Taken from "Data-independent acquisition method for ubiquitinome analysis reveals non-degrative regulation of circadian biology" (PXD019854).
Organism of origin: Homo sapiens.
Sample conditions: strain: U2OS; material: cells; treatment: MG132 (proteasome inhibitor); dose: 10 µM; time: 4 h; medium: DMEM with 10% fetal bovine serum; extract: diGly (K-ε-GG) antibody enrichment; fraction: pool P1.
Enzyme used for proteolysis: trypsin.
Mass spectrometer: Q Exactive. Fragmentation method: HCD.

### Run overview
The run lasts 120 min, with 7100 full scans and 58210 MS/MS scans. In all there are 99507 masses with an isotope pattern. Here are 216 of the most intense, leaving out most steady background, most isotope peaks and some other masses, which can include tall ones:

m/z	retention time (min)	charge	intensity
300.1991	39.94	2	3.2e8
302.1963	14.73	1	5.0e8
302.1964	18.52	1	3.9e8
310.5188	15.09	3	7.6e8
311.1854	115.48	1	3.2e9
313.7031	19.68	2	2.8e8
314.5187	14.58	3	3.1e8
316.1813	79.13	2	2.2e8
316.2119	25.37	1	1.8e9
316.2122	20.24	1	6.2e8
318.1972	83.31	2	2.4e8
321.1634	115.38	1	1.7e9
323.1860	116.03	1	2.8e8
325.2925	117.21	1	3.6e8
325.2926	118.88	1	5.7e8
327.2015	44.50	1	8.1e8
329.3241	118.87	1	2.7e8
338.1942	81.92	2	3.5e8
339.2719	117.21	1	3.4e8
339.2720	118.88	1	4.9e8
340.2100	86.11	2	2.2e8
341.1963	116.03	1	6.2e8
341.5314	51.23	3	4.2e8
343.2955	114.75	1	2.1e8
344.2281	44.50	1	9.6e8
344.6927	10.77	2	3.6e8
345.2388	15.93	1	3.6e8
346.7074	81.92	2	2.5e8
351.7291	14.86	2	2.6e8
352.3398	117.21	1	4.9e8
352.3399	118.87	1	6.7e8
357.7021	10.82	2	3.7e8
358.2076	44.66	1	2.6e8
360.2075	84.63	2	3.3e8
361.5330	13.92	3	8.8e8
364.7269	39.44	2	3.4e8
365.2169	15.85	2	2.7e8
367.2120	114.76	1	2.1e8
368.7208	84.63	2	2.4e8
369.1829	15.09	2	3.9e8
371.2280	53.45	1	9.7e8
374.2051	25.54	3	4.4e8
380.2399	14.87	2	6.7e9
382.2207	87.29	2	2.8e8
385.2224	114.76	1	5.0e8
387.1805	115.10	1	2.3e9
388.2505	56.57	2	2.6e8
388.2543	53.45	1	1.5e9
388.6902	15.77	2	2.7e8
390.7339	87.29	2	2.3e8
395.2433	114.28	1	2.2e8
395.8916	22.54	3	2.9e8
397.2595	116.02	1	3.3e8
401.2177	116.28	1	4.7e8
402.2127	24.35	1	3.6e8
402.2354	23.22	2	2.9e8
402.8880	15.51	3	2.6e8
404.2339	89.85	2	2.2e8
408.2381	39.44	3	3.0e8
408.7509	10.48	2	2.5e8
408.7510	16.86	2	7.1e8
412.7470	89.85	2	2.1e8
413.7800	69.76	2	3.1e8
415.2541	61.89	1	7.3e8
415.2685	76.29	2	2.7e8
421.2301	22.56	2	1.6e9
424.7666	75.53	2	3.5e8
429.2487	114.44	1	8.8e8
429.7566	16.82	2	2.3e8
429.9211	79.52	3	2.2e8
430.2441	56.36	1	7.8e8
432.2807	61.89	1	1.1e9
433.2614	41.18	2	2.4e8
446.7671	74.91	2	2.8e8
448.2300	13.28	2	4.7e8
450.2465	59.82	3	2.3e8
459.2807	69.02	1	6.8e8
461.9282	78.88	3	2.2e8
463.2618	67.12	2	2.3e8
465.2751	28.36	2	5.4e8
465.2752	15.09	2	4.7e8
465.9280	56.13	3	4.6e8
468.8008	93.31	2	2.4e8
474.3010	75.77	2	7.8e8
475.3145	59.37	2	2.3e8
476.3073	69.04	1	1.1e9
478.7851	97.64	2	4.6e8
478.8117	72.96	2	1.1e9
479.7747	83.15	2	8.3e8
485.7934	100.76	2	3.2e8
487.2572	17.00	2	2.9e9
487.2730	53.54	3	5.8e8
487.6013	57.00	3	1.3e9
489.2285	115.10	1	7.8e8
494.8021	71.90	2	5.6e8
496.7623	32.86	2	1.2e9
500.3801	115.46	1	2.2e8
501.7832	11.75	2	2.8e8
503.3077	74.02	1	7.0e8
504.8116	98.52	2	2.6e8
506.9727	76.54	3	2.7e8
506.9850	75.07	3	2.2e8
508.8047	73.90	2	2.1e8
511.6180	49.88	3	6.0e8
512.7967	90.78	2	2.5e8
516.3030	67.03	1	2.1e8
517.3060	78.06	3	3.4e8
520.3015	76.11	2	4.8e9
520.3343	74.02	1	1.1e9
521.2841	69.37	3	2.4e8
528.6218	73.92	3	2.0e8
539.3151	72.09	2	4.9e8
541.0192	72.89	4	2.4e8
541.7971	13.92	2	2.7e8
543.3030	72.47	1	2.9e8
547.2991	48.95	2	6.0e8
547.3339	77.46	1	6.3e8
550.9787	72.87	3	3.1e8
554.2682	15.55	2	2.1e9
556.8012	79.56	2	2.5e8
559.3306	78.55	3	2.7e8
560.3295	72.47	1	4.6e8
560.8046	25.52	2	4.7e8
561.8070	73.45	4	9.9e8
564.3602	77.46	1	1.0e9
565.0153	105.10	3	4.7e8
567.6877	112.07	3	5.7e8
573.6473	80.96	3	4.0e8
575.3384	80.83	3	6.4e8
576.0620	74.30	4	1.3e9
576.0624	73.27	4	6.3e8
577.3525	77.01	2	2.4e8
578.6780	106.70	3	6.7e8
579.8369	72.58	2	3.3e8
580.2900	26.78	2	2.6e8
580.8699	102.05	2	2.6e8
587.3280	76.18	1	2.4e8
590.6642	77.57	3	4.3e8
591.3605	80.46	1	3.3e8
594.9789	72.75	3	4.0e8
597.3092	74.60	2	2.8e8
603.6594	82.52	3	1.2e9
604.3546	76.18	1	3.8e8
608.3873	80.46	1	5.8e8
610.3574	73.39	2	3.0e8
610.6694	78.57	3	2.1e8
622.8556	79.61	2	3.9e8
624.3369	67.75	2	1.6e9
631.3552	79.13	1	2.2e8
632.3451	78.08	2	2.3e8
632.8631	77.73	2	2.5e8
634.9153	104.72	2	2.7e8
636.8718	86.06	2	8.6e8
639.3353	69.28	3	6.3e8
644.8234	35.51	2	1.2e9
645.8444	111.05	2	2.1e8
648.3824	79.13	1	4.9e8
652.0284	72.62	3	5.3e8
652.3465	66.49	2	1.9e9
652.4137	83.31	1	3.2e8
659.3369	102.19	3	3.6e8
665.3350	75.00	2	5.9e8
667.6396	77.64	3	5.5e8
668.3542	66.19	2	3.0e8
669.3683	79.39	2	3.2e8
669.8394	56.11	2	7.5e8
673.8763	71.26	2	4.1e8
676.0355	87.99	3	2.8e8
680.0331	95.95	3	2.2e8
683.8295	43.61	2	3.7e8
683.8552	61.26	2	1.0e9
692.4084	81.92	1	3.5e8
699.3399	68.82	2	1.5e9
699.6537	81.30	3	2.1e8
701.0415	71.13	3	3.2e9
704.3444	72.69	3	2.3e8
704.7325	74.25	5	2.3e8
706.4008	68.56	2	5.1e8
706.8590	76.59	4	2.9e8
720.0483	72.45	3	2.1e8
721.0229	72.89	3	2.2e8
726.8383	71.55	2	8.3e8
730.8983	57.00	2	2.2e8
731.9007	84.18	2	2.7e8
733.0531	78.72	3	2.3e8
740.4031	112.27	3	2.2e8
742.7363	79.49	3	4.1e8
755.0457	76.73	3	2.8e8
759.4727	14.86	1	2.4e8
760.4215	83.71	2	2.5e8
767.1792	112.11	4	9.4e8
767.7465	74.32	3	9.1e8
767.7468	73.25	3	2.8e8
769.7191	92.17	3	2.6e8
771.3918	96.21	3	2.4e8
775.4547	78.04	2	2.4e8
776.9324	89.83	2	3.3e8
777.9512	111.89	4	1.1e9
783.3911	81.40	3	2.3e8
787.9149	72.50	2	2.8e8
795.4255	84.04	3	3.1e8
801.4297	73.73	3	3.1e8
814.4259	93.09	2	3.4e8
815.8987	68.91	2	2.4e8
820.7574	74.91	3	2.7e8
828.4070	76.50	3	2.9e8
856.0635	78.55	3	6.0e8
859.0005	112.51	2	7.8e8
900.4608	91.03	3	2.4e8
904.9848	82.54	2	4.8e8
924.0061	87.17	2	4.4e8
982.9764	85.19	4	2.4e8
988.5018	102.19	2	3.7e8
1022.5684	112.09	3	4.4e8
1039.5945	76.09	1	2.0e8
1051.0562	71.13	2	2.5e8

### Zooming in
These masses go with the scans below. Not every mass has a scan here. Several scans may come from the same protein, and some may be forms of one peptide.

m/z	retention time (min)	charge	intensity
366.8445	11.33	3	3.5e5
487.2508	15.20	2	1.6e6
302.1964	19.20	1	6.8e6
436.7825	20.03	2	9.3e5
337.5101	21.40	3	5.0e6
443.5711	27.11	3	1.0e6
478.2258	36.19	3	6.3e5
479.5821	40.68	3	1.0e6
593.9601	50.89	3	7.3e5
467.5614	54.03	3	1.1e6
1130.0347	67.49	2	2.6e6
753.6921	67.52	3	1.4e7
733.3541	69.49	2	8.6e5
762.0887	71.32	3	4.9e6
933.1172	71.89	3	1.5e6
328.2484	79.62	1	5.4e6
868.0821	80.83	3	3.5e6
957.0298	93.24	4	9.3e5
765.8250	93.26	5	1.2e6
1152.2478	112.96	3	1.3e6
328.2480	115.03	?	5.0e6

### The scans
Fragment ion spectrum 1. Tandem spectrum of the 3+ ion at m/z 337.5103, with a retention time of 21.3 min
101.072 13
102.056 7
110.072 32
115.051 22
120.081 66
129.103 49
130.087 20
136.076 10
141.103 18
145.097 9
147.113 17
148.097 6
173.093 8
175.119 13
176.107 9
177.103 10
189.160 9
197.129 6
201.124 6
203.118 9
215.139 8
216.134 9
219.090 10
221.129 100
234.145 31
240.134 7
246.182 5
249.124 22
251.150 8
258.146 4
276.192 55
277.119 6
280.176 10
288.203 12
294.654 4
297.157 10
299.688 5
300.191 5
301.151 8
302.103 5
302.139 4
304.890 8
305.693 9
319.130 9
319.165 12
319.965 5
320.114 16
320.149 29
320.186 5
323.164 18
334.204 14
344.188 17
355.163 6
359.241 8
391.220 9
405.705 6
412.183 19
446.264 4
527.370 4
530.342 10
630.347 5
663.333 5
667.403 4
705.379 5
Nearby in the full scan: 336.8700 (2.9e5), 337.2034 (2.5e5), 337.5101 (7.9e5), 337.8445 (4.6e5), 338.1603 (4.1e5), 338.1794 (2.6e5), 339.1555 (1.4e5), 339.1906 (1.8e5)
Peak assignments: y1 +K (147.113) | b2 +KE (258.146) | b5 +LYE (663.333) | y1-18 (129.103) | y1-17 (130.087) | b2-18 (240.134) | b5-18^2 (323.164) | imm. E (102.056) | imm. Y (136.076)
Peptide: KELYESNK, 0.35
Protein: Maestro heat-like repeat-containing protein family member 7 (MROH7, Q68CQ1), if the peptide is right

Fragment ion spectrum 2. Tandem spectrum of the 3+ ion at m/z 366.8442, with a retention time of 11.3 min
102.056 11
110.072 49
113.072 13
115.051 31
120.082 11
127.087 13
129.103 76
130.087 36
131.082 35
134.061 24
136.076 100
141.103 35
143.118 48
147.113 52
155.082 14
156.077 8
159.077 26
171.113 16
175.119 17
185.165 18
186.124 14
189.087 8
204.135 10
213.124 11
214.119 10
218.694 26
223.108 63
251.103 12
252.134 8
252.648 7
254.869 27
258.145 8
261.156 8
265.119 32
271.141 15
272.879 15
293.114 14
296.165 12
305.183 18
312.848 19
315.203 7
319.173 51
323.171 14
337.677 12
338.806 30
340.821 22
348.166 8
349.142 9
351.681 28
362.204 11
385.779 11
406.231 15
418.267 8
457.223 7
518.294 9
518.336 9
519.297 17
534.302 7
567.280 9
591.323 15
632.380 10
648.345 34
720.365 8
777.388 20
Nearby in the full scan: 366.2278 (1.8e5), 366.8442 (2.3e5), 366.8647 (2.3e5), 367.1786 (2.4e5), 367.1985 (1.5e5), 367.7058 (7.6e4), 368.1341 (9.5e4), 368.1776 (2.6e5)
Peak assignments: y1 +R (175.119) | y3 +GS (319.173) | y5 +SK[+114.0429] (648.345) | y6 +E (777.388) | b2 +AS (159.077) | a2 (131.082) | imm. E (102.056) | imm. Y (136.076)
Peptide: ASYESK[+114.0429]GSR, 0.98
Protein: FAD-dependent oxidoreductase domain-containing protein 2 (FOXRED2, Q8IWF2)

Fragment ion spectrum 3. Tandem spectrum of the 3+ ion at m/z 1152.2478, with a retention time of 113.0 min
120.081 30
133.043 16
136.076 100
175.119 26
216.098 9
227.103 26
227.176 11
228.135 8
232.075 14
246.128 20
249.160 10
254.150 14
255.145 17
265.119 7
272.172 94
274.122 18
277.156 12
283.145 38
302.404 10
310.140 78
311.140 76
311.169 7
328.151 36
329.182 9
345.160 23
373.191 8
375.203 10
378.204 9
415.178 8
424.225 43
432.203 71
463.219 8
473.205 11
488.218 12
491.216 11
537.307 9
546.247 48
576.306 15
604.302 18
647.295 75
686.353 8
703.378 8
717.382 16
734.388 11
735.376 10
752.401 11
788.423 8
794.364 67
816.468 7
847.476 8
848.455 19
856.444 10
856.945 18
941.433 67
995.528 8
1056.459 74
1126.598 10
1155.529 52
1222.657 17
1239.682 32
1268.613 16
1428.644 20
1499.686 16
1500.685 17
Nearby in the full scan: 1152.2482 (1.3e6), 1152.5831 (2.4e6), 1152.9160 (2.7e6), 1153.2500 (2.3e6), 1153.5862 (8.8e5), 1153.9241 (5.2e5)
Peak assignments: y1 +R (175.119) | y2 +P (272.172) | y3 +C[+57.0215] (432.203) | y4 +N (546.247) | y5 +T (647.295) | y6 +F (794.364) | y7 +F (941.433) | y8 +D (1056.459) | y9 +V (1155.529) | y10 +L (1268.613) | y11 +C[+57.0215] (1428.644) | y12 +A (1499.686) | b2 +FY (311.140) | b3 +I (424.225) | b4 +L (537.307) | b6 +NT (752.401) | b9 +LFN (1126.598) | b10 +L (1239.682) | y2-17 (255.145) | y3-17 (415.178) | b6-18 (734.388) | b6-17 (735.376) | b7-18 (847.476) | b7-17 (848.455) | b8-17 (995.528) | b10-17 (1222.657) | a2 (283.145) | int(NT) (216.098) | int(PE) (227.103) | int(IL) (227.176) | int(LN) (228.135) | int(AC[+57.0215]) (232.075) | int(C[+57.0215]L-28) (246.128) | int(YI-28) (249.160) | int(TY) (265.119) | int(C[+57.0215]L) (274.122) | int(YI) (277.156) | int(PET-18) (310.140) | int(PET) (328.151) | int(LNT) (329.182) | int(LAC[+57.0215]) (345.160) | int(C[+57.0215]LV) (373.191) | int(LFN) (375.203) | int(TYL) (378.204) | int(C[+57.0215]LVD) (488.218) | int(PETY) (491.216) | int(PETYL) (604.302) | int(PETYLL) (717.382) | imm. F (120.081) | imm. C(cam) (133.043) | imm. Y (136.076) | y12 isotope (1500.685)
Peptide: FYILNTLFNLPETYLLAC[+57.0215]LVDFFTNC[+57.0215]PR, 0.99
Protein: Cytosolic purine 5'-nucleotidase (NT5C2, P49902)

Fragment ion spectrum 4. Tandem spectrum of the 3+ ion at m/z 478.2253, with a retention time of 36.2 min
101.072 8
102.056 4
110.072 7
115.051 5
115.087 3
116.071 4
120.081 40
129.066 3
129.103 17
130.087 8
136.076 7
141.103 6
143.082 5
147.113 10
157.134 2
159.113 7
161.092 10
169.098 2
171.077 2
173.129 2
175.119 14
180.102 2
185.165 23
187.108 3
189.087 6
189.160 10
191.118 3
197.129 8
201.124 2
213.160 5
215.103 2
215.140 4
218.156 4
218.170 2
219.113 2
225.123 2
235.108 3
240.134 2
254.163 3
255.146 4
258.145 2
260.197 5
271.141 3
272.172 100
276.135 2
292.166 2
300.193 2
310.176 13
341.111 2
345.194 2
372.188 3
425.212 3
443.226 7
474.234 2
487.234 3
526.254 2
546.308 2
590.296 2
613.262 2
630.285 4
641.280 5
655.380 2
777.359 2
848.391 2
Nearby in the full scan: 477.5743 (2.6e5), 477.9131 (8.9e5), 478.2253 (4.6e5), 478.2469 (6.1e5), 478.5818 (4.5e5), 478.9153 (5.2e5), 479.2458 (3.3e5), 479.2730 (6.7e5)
Peak assignments: y1 +K (147.113) | y2 +Y (310.176) | y4 +TD (526.254) | y5 +D (641.280) | b2 +TS (189.087) | y1-18 (129.103) | y1-17 (130.087) | y2-18 (292.166) | b2-18 (171.077) | a2 (161.092) | imm. F (120.081) | imm. Y (136.076)
Peptide: TSVDFK[+114.0429]DTDYK, 0.99
Protein: Cytosolic purine 5'-nucleotidase (NT5C2, P49902)

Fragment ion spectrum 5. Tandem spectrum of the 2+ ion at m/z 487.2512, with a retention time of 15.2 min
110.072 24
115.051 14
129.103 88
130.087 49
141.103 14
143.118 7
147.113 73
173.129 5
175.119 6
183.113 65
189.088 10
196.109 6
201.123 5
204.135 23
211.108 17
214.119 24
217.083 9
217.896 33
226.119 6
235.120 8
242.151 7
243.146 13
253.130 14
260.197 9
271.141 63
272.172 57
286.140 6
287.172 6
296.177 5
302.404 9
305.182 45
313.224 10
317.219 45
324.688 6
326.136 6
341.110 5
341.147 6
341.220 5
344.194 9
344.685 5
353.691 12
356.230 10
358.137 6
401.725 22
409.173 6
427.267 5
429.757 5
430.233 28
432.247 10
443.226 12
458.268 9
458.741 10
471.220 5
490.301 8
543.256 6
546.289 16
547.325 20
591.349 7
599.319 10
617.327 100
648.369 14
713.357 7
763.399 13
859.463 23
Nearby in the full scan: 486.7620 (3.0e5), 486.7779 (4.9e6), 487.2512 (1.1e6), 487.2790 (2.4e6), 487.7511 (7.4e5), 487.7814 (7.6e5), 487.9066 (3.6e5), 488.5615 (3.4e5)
Peak assignments: y1 +K (147.113) | y2 +G (204.135) | y3 +T (305.182) | y4 +K[+114.0429] (547.325) | y5 +T (648.369) | y5^2 (324.688) | y6 +D (763.399) | b2 +[-17.0265]-QV (211.108) | b3 +D (326.136) | y1-18 (129.103) | y1-17 (130.087) | y3-18 (287.172) | b4-18 (409.173) | a2 (183.113)
Peptide: [-17.0265]-QVDTK[+114.0429]TGK, 0.99
Protein: Cytosolic purine 5'-nucleotidase (NT5C2, P49902)

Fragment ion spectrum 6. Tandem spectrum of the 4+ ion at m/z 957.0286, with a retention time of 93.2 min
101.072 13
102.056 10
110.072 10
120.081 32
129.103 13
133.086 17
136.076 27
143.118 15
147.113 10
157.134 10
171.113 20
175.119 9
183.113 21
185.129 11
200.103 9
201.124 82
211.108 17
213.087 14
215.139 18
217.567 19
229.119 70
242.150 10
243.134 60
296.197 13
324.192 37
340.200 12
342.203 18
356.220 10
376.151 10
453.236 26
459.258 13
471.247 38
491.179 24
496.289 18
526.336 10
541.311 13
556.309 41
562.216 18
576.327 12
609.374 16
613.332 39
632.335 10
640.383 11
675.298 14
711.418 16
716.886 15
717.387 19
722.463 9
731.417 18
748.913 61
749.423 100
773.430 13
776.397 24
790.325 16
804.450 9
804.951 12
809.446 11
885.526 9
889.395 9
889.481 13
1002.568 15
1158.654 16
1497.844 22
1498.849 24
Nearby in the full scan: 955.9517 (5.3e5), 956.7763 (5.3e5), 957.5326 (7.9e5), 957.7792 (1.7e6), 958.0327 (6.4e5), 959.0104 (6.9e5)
Peak assignments: y1 +K (147.113) | y5 (459.258) | y6 +P (556.309) | y7 +G (613.332) | y8 +Y (776.397) | y9 +L (889.481) | y10 +L (1002.568) | y12 +GV (1158.654) | y14 +PK[+114.0429] (1497.844) | y14^2 (749.423) | b2 +EV (229.119) | b3 +I (342.203) | b4 +E (471.247) | y1-18 (129.103) | y15-18^2 (804.450) | b2-18 (211.108) | b3-18 (324.192) | b4-18 (453.236) | a1 (102.056) | a2 (201.124) | int(LG-28) (143.118) | int(AL-28) (157.134) | int(LG) (171.113) | int(AL) (185.129) | int(AQ) (200.103) | int(IE-28) (215.139) | int(ALG) (242.150) | int(IE) (243.134) | int(PK[+114.0429]) (340.200) | int(IEL) (356.220) | int(PK[+114.0429]GV) (496.289) | int(PVK[+114.0429]H) (576.327) | int(PK[+114.0429]GVL) (609.374) | int(PK[+114.0429]GVLL) (722.463) | imm. Q (101.072) | imm. H (110.072) | imm. F (120.081) | imm. Y (136.076) | y15-18^2 isotope (804.951) | y14 isotope (1498.849)
Peptide: EVIELPVK[+114.0429]HPELFEALGIAQPK[+114.0429]GVLLYGPPGTGK, 0.40
Protein: 26S proteasome regulatory subunit 8 (PSMC5, P62195), if the peptide is right

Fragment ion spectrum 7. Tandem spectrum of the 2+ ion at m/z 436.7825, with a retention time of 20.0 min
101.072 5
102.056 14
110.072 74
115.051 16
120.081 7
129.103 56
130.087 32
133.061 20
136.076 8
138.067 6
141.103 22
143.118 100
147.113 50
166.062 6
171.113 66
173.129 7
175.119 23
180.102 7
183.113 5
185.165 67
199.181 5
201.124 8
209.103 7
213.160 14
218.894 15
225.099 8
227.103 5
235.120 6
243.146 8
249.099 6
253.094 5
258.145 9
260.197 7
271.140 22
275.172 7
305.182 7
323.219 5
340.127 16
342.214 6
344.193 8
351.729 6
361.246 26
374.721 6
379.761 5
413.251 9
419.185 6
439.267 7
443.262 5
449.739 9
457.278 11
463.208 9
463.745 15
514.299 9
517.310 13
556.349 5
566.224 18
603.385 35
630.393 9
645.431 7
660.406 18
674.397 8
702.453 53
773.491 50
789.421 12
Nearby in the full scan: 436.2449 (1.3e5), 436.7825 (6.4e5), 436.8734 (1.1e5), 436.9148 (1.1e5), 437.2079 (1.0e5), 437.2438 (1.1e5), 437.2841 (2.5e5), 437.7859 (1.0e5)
Peak assignments: y1 +K (147.113) | y2 +L (260.197) | y3 +T (361.246) | y4 +K[+114.0429] (603.385) | y5 +V (702.453) | y5^2 (351.729) | y6 +A (773.491) | b2 +VA (171.113) | y1-18 (129.103) | y1-17 (130.087) | a2 (143.118) | int(AVK[+114.0429]) (413.251) | int(K[+114.0429]TL-18) (439.267) | int(VK[+114.0429]T) (443.262) | int(K[+114.0429]TL) (457.278) | int(AVK[+114.0429]T) (514.299) | int(VK[+114.0429]TL) (556.349)
Peptide: VAVK[+114.0429]TLK, 0.95
Protein: Proto-oncogene tyrosine-protein kinase ROS (ROS1, P08922) (or a close relative)

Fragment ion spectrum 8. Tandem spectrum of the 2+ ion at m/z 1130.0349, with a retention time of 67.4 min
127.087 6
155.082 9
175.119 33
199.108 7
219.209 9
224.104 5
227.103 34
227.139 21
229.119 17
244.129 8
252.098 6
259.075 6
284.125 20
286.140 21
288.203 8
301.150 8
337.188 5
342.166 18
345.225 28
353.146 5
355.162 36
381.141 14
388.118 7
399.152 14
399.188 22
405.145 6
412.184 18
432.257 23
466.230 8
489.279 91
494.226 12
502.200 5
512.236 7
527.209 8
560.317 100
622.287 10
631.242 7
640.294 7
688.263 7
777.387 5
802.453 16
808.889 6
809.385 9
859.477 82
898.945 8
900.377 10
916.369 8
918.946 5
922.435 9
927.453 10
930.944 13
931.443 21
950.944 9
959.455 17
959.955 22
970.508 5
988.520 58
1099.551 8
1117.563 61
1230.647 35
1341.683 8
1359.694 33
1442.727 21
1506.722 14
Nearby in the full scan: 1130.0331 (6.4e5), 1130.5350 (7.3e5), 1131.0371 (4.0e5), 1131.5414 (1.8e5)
Peak assignments: y1 +R (175.119) | y2 +L (288.203) | y3 +G (345.225) | y4 +S (432.257) | y5 +G (489.279) | y6 +A (560.317) | y7 +K[+114.0429] (802.453) | y8 +G (859.477) | y9 +E (988.520) | y10 +E (1117.563) | y11 +L (1230.647) | y12 +E (1359.694) | y13 +M[+15.9949] (1506.722) | y16^2 +PEQ (930.944) | y17^2 +G (959.455) | b2 +[+42.0106]-AL (227.139) | b3 +D (342.166) | b4 +G (399.188) | b8 (900.377) | y9-18 (970.508) | y10-18 (1099.551) | y12-18 (1341.683) | y13-64 (1442.727) | y14-18^2 (808.889) | y14-17^2 (809.385) | y16-64^2 (898.945) | y16-17^2 (922.435) | y17-64^2 (927.453) | y17-17^2 (950.944) | int(GP-28) (127.087) | int(GP) (155.082) | int(PE-28) (199.108) | int(PE) (227.103) | int(LD) (229.119) | int(GPE) (284.125) | int(LDG) (286.140) | int(PEQ) (355.162) | int(DGPE) (399.152) | int(EQM[+15.9949]) (405.145) | int(GPEQ) (412.184) | int(PEQM[+15.9949]) (502.200) | int(PEQM[+15.9949]E) (631.242) | y16^2 isotope (931.443) | y17^2 isotope (959.955)
Peptide: [+42.0106]-ALDGPEQM[+15.9949]ELEEGK[+114.0429]AGSGLR, 0.99
Protein: 26S proteasome regulatory subunit 8 (PSMC5, P62195)

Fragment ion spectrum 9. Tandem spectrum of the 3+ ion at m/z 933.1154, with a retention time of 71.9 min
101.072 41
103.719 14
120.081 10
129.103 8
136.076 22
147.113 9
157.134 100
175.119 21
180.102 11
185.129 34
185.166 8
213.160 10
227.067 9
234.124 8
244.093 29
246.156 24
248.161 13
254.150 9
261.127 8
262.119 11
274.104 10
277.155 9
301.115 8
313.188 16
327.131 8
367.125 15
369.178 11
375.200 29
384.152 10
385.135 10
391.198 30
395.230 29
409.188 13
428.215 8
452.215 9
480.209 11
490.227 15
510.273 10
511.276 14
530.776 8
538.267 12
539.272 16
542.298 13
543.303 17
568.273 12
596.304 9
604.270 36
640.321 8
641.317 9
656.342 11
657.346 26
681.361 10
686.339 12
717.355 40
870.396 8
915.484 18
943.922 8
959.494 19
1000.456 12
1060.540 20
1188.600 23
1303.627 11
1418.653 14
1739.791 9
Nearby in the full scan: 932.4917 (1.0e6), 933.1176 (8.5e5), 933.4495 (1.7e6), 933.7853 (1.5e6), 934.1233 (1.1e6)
Peak assignments: y1 +R (175.119) | y2 +A (246.156) | y3 +E (375.200) | y4 +D (490.227) | y5 +N (604.270) | y6 +L (717.355) | y7 +K[+114.0429] (959.494) | y8 +T (1060.540) | y8^2 (530.776) | y10 +GA (1188.600) | y11 +D (1303.627) | y12 +D (1418.653) | y15 +GTY (1739.791) | y15^2 (870.396) | y16^2 +M[+15.9949] (943.922) | y17^2 +L (1000.456) | b2 +AI (185.129) | b3 +Q (313.188) | b4 +D (428.215) | b6-18 (568.273) | b7-18 (681.361) | a2 (157.134) | int(IV-28) (185.166) | int(IV) (213.160) | int(QD) (244.093) | int(LM[+15.9949]) (261.127) | int(DGT) (274.104) | int(QDG) (301.115) | imm. Q (101.072) | imm. Y (136.076)
Peptide: AIQDGTIVLM[+15.9949]GTYDDGATK[+114.0429]LNDEAR, 0.99
Protein: Protein FAM3C (FAM3C, Q92520)

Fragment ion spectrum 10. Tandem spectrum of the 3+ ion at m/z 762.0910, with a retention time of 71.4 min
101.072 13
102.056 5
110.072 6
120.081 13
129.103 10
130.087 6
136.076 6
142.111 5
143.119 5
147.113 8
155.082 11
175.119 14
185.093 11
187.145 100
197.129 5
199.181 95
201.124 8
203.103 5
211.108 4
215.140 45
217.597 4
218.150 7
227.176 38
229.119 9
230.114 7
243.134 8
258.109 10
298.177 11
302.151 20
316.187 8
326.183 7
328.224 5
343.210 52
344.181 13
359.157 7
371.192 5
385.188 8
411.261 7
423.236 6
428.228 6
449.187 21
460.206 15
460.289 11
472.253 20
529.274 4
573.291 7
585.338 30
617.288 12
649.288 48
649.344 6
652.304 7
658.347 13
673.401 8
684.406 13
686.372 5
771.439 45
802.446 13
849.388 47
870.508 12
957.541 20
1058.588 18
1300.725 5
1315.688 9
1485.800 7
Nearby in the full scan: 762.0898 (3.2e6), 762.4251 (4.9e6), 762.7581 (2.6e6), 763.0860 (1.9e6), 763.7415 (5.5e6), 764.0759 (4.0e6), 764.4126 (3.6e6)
Peak assignments: y1 +R (175.119) | y3 +PA (343.210) | y4 +E (472.253) | y5 +L (585.338) | y6 +V (684.406) | y7 +S (771.439) | y8 +V (870.508) | y9 +S (957.541) | y10 +T (1058.588) | y11 +K[+114.0429] (1300.725) | y13 +GQ (1485.800) | b2 +II (227.176) | b3 +T (328.224) | b6 +TQE (686.372) | y3-17 (326.183) | b4-18 (411.261) | a2 (199.181) | int(ITT-18) (298.177) | int(ITT) (316.187) | int(TQE) (359.157) | int(QEI) (371.192) | int(GQK[+114.0429]) (428.228) | int(TTQE) (460.206) | int(GQK[+114.0429]T) (529.274) | imm. Q (101.072) | imm. E (102.056)
Peptide: IITTQEIGQK[+114.0429]TSVSVLEPAR, 0.99
Protein: Proto-oncogene tyrosine-protein kinase ROS (ROS1, P08922)

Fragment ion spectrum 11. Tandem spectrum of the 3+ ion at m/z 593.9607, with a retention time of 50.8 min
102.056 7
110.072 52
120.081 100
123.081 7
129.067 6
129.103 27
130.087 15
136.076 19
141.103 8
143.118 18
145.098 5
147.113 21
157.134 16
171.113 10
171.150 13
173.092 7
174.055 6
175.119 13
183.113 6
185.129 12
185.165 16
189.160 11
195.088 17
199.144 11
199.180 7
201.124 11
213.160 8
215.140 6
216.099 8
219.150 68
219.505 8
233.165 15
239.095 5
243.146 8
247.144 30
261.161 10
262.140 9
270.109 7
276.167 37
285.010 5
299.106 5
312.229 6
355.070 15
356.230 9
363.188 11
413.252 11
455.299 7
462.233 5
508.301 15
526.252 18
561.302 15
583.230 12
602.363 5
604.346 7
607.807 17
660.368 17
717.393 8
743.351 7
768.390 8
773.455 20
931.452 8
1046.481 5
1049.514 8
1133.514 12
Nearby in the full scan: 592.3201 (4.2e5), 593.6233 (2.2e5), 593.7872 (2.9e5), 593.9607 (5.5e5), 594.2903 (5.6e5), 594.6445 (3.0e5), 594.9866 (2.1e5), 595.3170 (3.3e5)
Peak assignments: y1 +K (147.113) | y2 +D (262.140) | y3 +T (363.188) | y4 +Y (526.252) | y5 +K[+114.0429] (768.390) | y6 +Y (931.452) | y7 +D (1046.481) | y8 +S (1133.514) | b2 +VF (247.144) | y1-18 (129.103) | y1-17 (130.087) | y3-18^2 (173.092) | b4-18 (413.252) | a2 (219.150) | imm. F (120.081) | imm. Y (136.076)
Peptide: VFLATNSDYK[+114.0429]YTDK via the M+1 peak, 0.99
Protein: Cytosolic purine 5'-nucleotidase (NT5C2, P49902)

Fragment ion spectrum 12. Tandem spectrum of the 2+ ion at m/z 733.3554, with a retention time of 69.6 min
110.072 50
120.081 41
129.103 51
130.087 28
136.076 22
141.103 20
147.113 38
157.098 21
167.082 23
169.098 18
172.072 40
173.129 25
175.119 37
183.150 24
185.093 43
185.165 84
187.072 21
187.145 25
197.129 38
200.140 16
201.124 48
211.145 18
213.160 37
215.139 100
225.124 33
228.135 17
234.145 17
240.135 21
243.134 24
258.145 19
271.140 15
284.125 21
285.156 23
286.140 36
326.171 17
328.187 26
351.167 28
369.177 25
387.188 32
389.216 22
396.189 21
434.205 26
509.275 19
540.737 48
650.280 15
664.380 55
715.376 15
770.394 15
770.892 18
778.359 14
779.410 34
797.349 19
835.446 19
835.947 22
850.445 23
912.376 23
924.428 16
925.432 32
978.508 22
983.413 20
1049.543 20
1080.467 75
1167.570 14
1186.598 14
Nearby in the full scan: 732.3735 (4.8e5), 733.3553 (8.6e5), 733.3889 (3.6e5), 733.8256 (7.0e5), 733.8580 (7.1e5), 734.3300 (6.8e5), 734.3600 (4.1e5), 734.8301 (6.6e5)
Peak assignments: none made
Peptide: unidentified

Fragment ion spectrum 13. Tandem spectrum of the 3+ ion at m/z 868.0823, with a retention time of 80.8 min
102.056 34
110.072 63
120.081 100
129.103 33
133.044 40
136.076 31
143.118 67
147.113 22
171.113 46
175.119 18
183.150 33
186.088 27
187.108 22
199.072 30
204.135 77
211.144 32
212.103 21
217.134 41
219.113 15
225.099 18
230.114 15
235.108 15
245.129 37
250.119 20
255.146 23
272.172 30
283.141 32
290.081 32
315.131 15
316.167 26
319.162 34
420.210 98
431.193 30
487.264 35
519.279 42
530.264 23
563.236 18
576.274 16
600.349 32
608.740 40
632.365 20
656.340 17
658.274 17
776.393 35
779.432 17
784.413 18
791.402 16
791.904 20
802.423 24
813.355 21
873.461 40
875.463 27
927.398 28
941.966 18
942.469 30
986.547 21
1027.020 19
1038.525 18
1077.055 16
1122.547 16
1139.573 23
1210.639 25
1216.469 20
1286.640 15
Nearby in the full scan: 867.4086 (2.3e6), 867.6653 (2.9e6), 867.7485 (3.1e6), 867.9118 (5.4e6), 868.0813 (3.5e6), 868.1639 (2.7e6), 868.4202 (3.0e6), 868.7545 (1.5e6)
Peak assignments: y1 +K (147.113) | y2 +G (204.135) | y3 +D (319.162) | y4 +T (420.210) | y5 +V (519.279) | y6 +L (632.365) | y7 +F (779.432) | y10 +NND (1122.547) | b2 +IP (211.144) | y1-18 (129.103) | y2-17 (187.108) | a2 (183.150) | int(PFA) (316.167) | int(PFAD) (431.193) | int(PFADV) (530.264) | imm. E (102.056) | imm. F (120.081) | imm. C(cam) (133.044)
Peptide: IPFADVK[+114.0429]SFAC[+57.0215]ENNDFLVTDGK via the M+1 peak, 0.90
Protein: Proto-oncogene tyrosine-protein kinase ROS (ROS1, P08922)

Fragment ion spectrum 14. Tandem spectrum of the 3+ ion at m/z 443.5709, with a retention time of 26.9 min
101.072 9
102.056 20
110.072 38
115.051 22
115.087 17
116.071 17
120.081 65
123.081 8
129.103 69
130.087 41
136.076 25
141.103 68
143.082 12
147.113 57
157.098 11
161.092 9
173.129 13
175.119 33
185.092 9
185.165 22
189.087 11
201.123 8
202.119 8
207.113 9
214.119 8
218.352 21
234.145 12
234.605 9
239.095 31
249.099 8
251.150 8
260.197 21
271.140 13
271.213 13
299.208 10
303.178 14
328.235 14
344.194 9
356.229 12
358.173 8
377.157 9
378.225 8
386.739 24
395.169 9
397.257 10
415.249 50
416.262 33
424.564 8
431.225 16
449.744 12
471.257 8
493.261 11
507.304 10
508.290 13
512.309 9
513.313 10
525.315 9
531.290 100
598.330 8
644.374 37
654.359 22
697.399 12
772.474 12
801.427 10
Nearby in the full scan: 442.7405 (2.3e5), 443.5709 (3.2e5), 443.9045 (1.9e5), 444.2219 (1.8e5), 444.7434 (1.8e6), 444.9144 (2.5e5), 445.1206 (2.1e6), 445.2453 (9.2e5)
Peak assignments: y1 +K (147.113) | y2 +I (260.197) | y3 +H (397.257) | y4 +Q (525.315) | y5 +E (654.359) | y6 +F (801.427) | y7^2 +P (449.744) | y8^2 +S (493.261) | b2 +TK[+114.0429] (344.194) | b3 +S (431.225) | y1-18 (129.103) | y1-17 (130.087) | y4-18 (507.304) | y4-17 (508.290) | b3-18^2 (207.113) | int(EQH-18) (377.157) | int(EQH) (395.169) | imm. Q (101.072) | imm. E (102.056) | imm. H (110.072) | imm. F (120.081)
Peptide: TK[+114.0429]SPFEQHIK, 0.99
Protein: Protein FAM3C (FAM3C, Q92520)

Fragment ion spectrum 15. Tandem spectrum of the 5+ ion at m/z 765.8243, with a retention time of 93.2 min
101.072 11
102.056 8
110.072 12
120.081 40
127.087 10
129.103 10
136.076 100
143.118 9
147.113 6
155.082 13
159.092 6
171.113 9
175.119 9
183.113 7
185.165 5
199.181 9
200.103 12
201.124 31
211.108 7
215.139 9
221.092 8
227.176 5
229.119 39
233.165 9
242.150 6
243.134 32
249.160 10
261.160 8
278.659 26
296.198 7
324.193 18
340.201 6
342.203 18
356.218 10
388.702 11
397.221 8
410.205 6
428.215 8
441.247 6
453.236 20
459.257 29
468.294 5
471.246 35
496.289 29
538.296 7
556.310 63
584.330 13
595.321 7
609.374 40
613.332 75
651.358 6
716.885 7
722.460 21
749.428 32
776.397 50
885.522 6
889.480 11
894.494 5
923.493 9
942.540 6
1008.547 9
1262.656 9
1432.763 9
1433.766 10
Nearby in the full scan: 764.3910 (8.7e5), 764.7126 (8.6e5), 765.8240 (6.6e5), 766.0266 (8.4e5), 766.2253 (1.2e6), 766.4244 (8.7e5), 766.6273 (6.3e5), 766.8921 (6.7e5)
Peak assignments: y1 +K (147.113) | y5 (459.257) | y6 +P (556.310) | y6^2 (278.659) | y7 +G (613.332) | y8 +Y (776.397) | y8^2 (388.702) | y9 +L (889.480) | y14^2 (749.428) | b2 +EV (229.119) | b3 +I (342.203) | b4 +E (471.246) | b5 +L (584.330) | b15^2 (923.493) | b17^2 +LG (1008.547) | y1-18 (129.103) | y5-18 (441.247) | y6-18 (538.296) | y7-18 (595.321) | b2-18 (211.108) | b3-18 (324.193) | b4-18 (453.236) | a1 (102.056) | a2 (201.124) | int(GP-28) (127.087) | int(LG-28) (143.118) | int(GP) (155.082) | int(LG) (171.113) | int(LL-28) (199.181) | int(AQ) (200.103) | int(IE-28) (215.139) | int(YG) (221.092) | int(LL) (227.176) | int(LF-28) (233.165) | int(ALG) (242.150) | int(IE) (243.134) | int(LF) (261.160) | int(PK[+114.0429]) (340.201) | int(IEL) (356.218) | int(PK[+114.0429]G) (397.221) | int(PPGTG) (410.205) | int(PK[+114.0429]GV) (496.289) | int(PK[+114.0429]GVL) (609.374) | int(PK[+114.0429]GVLL) (722.460) | imm. Q (101.072) | imm. H (110.072) | imm. F (120.081) | imm. Y (136.076)
Peptide: EVIELPVK[+114.0429]HPELFEALGIAQPK[+114.0429]GVLLYGPPGTGK, 0.35
Protein: 26S proteasome regulatory subunit 8 (PSMC5, P62195), if the peptide is right

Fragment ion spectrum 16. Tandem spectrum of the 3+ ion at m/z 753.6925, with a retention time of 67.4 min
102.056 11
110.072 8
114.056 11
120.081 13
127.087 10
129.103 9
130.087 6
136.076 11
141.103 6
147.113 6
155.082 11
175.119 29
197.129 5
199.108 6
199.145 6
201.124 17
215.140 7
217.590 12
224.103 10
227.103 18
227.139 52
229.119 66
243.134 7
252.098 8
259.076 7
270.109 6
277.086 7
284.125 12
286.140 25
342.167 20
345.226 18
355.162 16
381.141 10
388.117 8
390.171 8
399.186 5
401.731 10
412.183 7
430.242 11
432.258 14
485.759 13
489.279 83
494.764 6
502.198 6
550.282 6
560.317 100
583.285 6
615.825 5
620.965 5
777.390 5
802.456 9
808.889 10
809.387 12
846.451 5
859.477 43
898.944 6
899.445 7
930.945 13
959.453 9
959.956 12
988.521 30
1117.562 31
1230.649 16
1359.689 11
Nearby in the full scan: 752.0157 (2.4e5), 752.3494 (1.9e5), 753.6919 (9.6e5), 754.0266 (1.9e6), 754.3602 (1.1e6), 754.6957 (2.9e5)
The same neutral mass as scan 8, in a different charge state and at about the same time. Shared peaks include that scan's y7, y8, y9, y10, y11, y12, y16^2 and y17^2.
Peak assignments: y1 +R (175.119) | y3 +GL (345.226) | y4 +S (432.258) | y5 +G (489.279) | y6 +A (560.317) | y7 +K[+114.0429] (802.456) | y7^2 (401.731) | y8 +G (859.477) | y8^2 (430.242) | y9 +E (988.521) | y9^2 (494.764) | y10 +E (1117.562) | y11 +L (1230.649) | y11^2 (615.825) | y12 +E (1359.689) | y16^2 (930.945) | y17^2 +G (959.453) | b1 +[+42.0106]-A (114.056) | b2 +L (227.139) | b3 +D (342.167) | b4 +G (399.186) | y9-18^2 (485.759) | y10-18^2 (550.282) | y14-18^2 (808.889) | y14-17^2 (809.387) | y16-64^2 (898.944) | a2 (199.145) | int(GP-28) (127.087) | int(GP) (155.082) | int(PE-28) (199.108) | int(LD-28) (201.124) | int(EL-28) (215.140) | int(PE) (227.103) | int(LD) (229.119) | int(EL) (243.134) | int(M[+15.9949]E-18) (259.076) | int(DGP) (270.109) | int(M[+15.9949]E) (277.086) | int(GPE) (284.125) | int(LDG) (286.140) | int(PEQ) (355.162) | int(M[+15.9949]EL) (390.171) | int(GPEQ) (412.183) | int(PEQM[+15.9949]) (502.198) | imm. E (102.056) | y16-64^2 isotope (899.445) | y17^2 isotope (959.956)
Peptide: [+42.0106]-ALDGPEQM[+15.9949]ELEEGK[+114.0429]AGSGLR, 0.99
Protein: 26S proteasome regulatory subunit 8 (PSMC5, P62195)

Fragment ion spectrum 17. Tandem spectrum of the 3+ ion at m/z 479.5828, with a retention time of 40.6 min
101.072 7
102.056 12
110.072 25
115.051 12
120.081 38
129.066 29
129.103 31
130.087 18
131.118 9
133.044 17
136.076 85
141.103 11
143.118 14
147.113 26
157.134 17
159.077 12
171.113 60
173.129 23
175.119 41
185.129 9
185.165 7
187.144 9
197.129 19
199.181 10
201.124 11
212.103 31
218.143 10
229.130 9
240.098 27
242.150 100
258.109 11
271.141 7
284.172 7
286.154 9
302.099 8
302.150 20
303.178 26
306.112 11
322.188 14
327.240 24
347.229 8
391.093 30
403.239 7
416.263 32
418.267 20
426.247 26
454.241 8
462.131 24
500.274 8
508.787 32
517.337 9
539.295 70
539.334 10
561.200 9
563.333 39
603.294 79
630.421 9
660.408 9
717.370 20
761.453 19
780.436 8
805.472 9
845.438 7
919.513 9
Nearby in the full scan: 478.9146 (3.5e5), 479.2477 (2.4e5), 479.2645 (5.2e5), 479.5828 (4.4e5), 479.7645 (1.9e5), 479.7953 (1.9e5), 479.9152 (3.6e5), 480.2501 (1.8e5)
Peak assignments: y1 +R (175.119) | y2 +Q (303.178) | y3 +I (416.263) | y4 +F (563.333) | y5 +K[+114.0429] (805.472) | y5^2 (403.239) | y6 +N (919.513) | y7^2 +P (508.787) | b2 +EQ (258.109) | y2-17 (286.154) | y7-17^2 (500.274) | b2-18 (240.098) | a1 (102.056) | int(PNK[+114.0429]) (454.241) | imm. Q (101.072) | imm. F (120.081) | imm. Y (136.076)
Peptide: EQYPNK[+114.0429]FIQR, 0.99
Protein: Cytosolic purine 5'-nucleotidase (NT5C2, P49902)

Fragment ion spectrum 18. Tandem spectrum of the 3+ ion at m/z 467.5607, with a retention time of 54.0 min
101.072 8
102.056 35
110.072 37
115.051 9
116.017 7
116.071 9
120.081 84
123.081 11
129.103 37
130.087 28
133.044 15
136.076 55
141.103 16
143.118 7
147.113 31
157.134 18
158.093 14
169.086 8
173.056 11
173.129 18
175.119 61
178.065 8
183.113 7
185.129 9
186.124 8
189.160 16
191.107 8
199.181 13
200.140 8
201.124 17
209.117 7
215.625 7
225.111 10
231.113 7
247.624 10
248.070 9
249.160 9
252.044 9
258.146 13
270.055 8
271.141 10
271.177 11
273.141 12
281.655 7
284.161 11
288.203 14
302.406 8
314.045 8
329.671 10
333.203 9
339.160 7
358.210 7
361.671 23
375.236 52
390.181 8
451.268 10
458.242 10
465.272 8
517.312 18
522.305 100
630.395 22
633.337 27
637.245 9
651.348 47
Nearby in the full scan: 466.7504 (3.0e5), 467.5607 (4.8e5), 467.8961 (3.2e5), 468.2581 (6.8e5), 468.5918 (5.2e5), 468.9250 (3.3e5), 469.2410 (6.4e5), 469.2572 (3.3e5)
Peak assignments: y1 +R (175.119) | y2 +L (288.203) | y3 +S (375.236) | y4 +F (522.305) | y5 +E (651.348) | b2 +M[+15.9949]K[+114.0429] (390.181) | b4 +SC[+57.0215] (637.245) | y1-17 (158.093) | y2-17 (271.177) | y3-17 (358.210) | y5-18 (633.337) | imm. E (102.056) | imm. F (120.081) | imm. C(cam) (133.044)
Peptide: M[+15.9949]K[+114.0429]SC[+57.0215]LEFSLR, 0.99
Protein: E3 ubiquitin-protein transferase MAEA (MAEA, Q7L5Y9)

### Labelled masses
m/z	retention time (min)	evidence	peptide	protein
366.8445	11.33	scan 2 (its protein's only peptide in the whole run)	ASYESK[+114.0429]GSR	FOXRED2 (rests on one peptide)
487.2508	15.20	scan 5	[-17.0265]-QVDTK[+114.0429]TGK	NT5C2
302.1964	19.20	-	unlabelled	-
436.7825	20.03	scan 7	VAVK[+114.0429]TLK	ROS1 (or a close relative)
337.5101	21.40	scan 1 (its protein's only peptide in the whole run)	KELYESNK (only a guess)	MROH7, if the peptide is right (rests on one peptide)
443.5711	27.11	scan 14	TK[+114.0429]SPFEQHIK	FAM3C
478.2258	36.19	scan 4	TSVDFK[+114.0429]DTDYK	NT5C2
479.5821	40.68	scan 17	EQYPNK[+114.0429]FIQR	NT5C2
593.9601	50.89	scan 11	VFLATNSDYK[+114.0429]YTDK via the M+1 peak	NT5C2
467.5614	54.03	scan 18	M[+15.9949]K[+114.0429]SC[+57.0215]LEFSLR	MAEA
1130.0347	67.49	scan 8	[+42.0106]-ALDGPEQM[+15.9949]ELEEGK[+114.0429]AGSGLR	PSMC5
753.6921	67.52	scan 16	[+42.0106]-ALDGPEQM[+15.9949]ELEEGK[+114.0429]AGSGLR	PSMC5
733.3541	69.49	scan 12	unlabelled	-
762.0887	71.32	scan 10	IITTQEIGQK[+114.0429]TSVSVLEPAR	ROS1
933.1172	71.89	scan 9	AIQDGTIVLM[+15.9949]GTYDDGATK[+114.0429]LNDEAR	FAM3C
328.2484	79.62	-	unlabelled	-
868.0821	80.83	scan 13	IPFADVK[+114.0429]SFAC[+57.0215]ENNDFLVTDGK via the M+1 peak	ROS1
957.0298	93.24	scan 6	EVIELPVK[+114.0429]HPELFEALGIAQPK[+114.0429]GVLLYGPPGTGK (only a guess)	PSMC5, if the peptide is right
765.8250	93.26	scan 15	EVIELPVK[+114.0429]HPELFEALGIAQPK[+114.0429]GVLLYGPPGTGK (only a guess)	PSMC5, if the peptide is right
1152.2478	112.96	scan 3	FYILNTLFNLPETYLLAC[+57.0215]LVDFFTNC[+57.0215]PR	NT5C2
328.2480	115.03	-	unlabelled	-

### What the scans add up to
- Scans 3, 4, 5, 11 and 17: 5 peptides of Cytosolic purine 5'-nucleotidase (NT5C2, P49902). These scans cover residues 135-144, 150-177, 245-258, 304-311 and 510-520 of its 561 residues.
- Scans 7, 10 and 13: 3 peptides of Proto-oncogene tyrosine-protein kinase ROS (ROS1, P08922). These scans cover residues 494-515, 903-922 and 1977-1983 of its 2347 residues. 1 of the peptides could also come from a close relative.
- Scans 9 and 14: 2 peptides of Protein FAM3C (FAM3C, Q92520). These scans cover residues 138-162 and 192-201 of its 227 residues.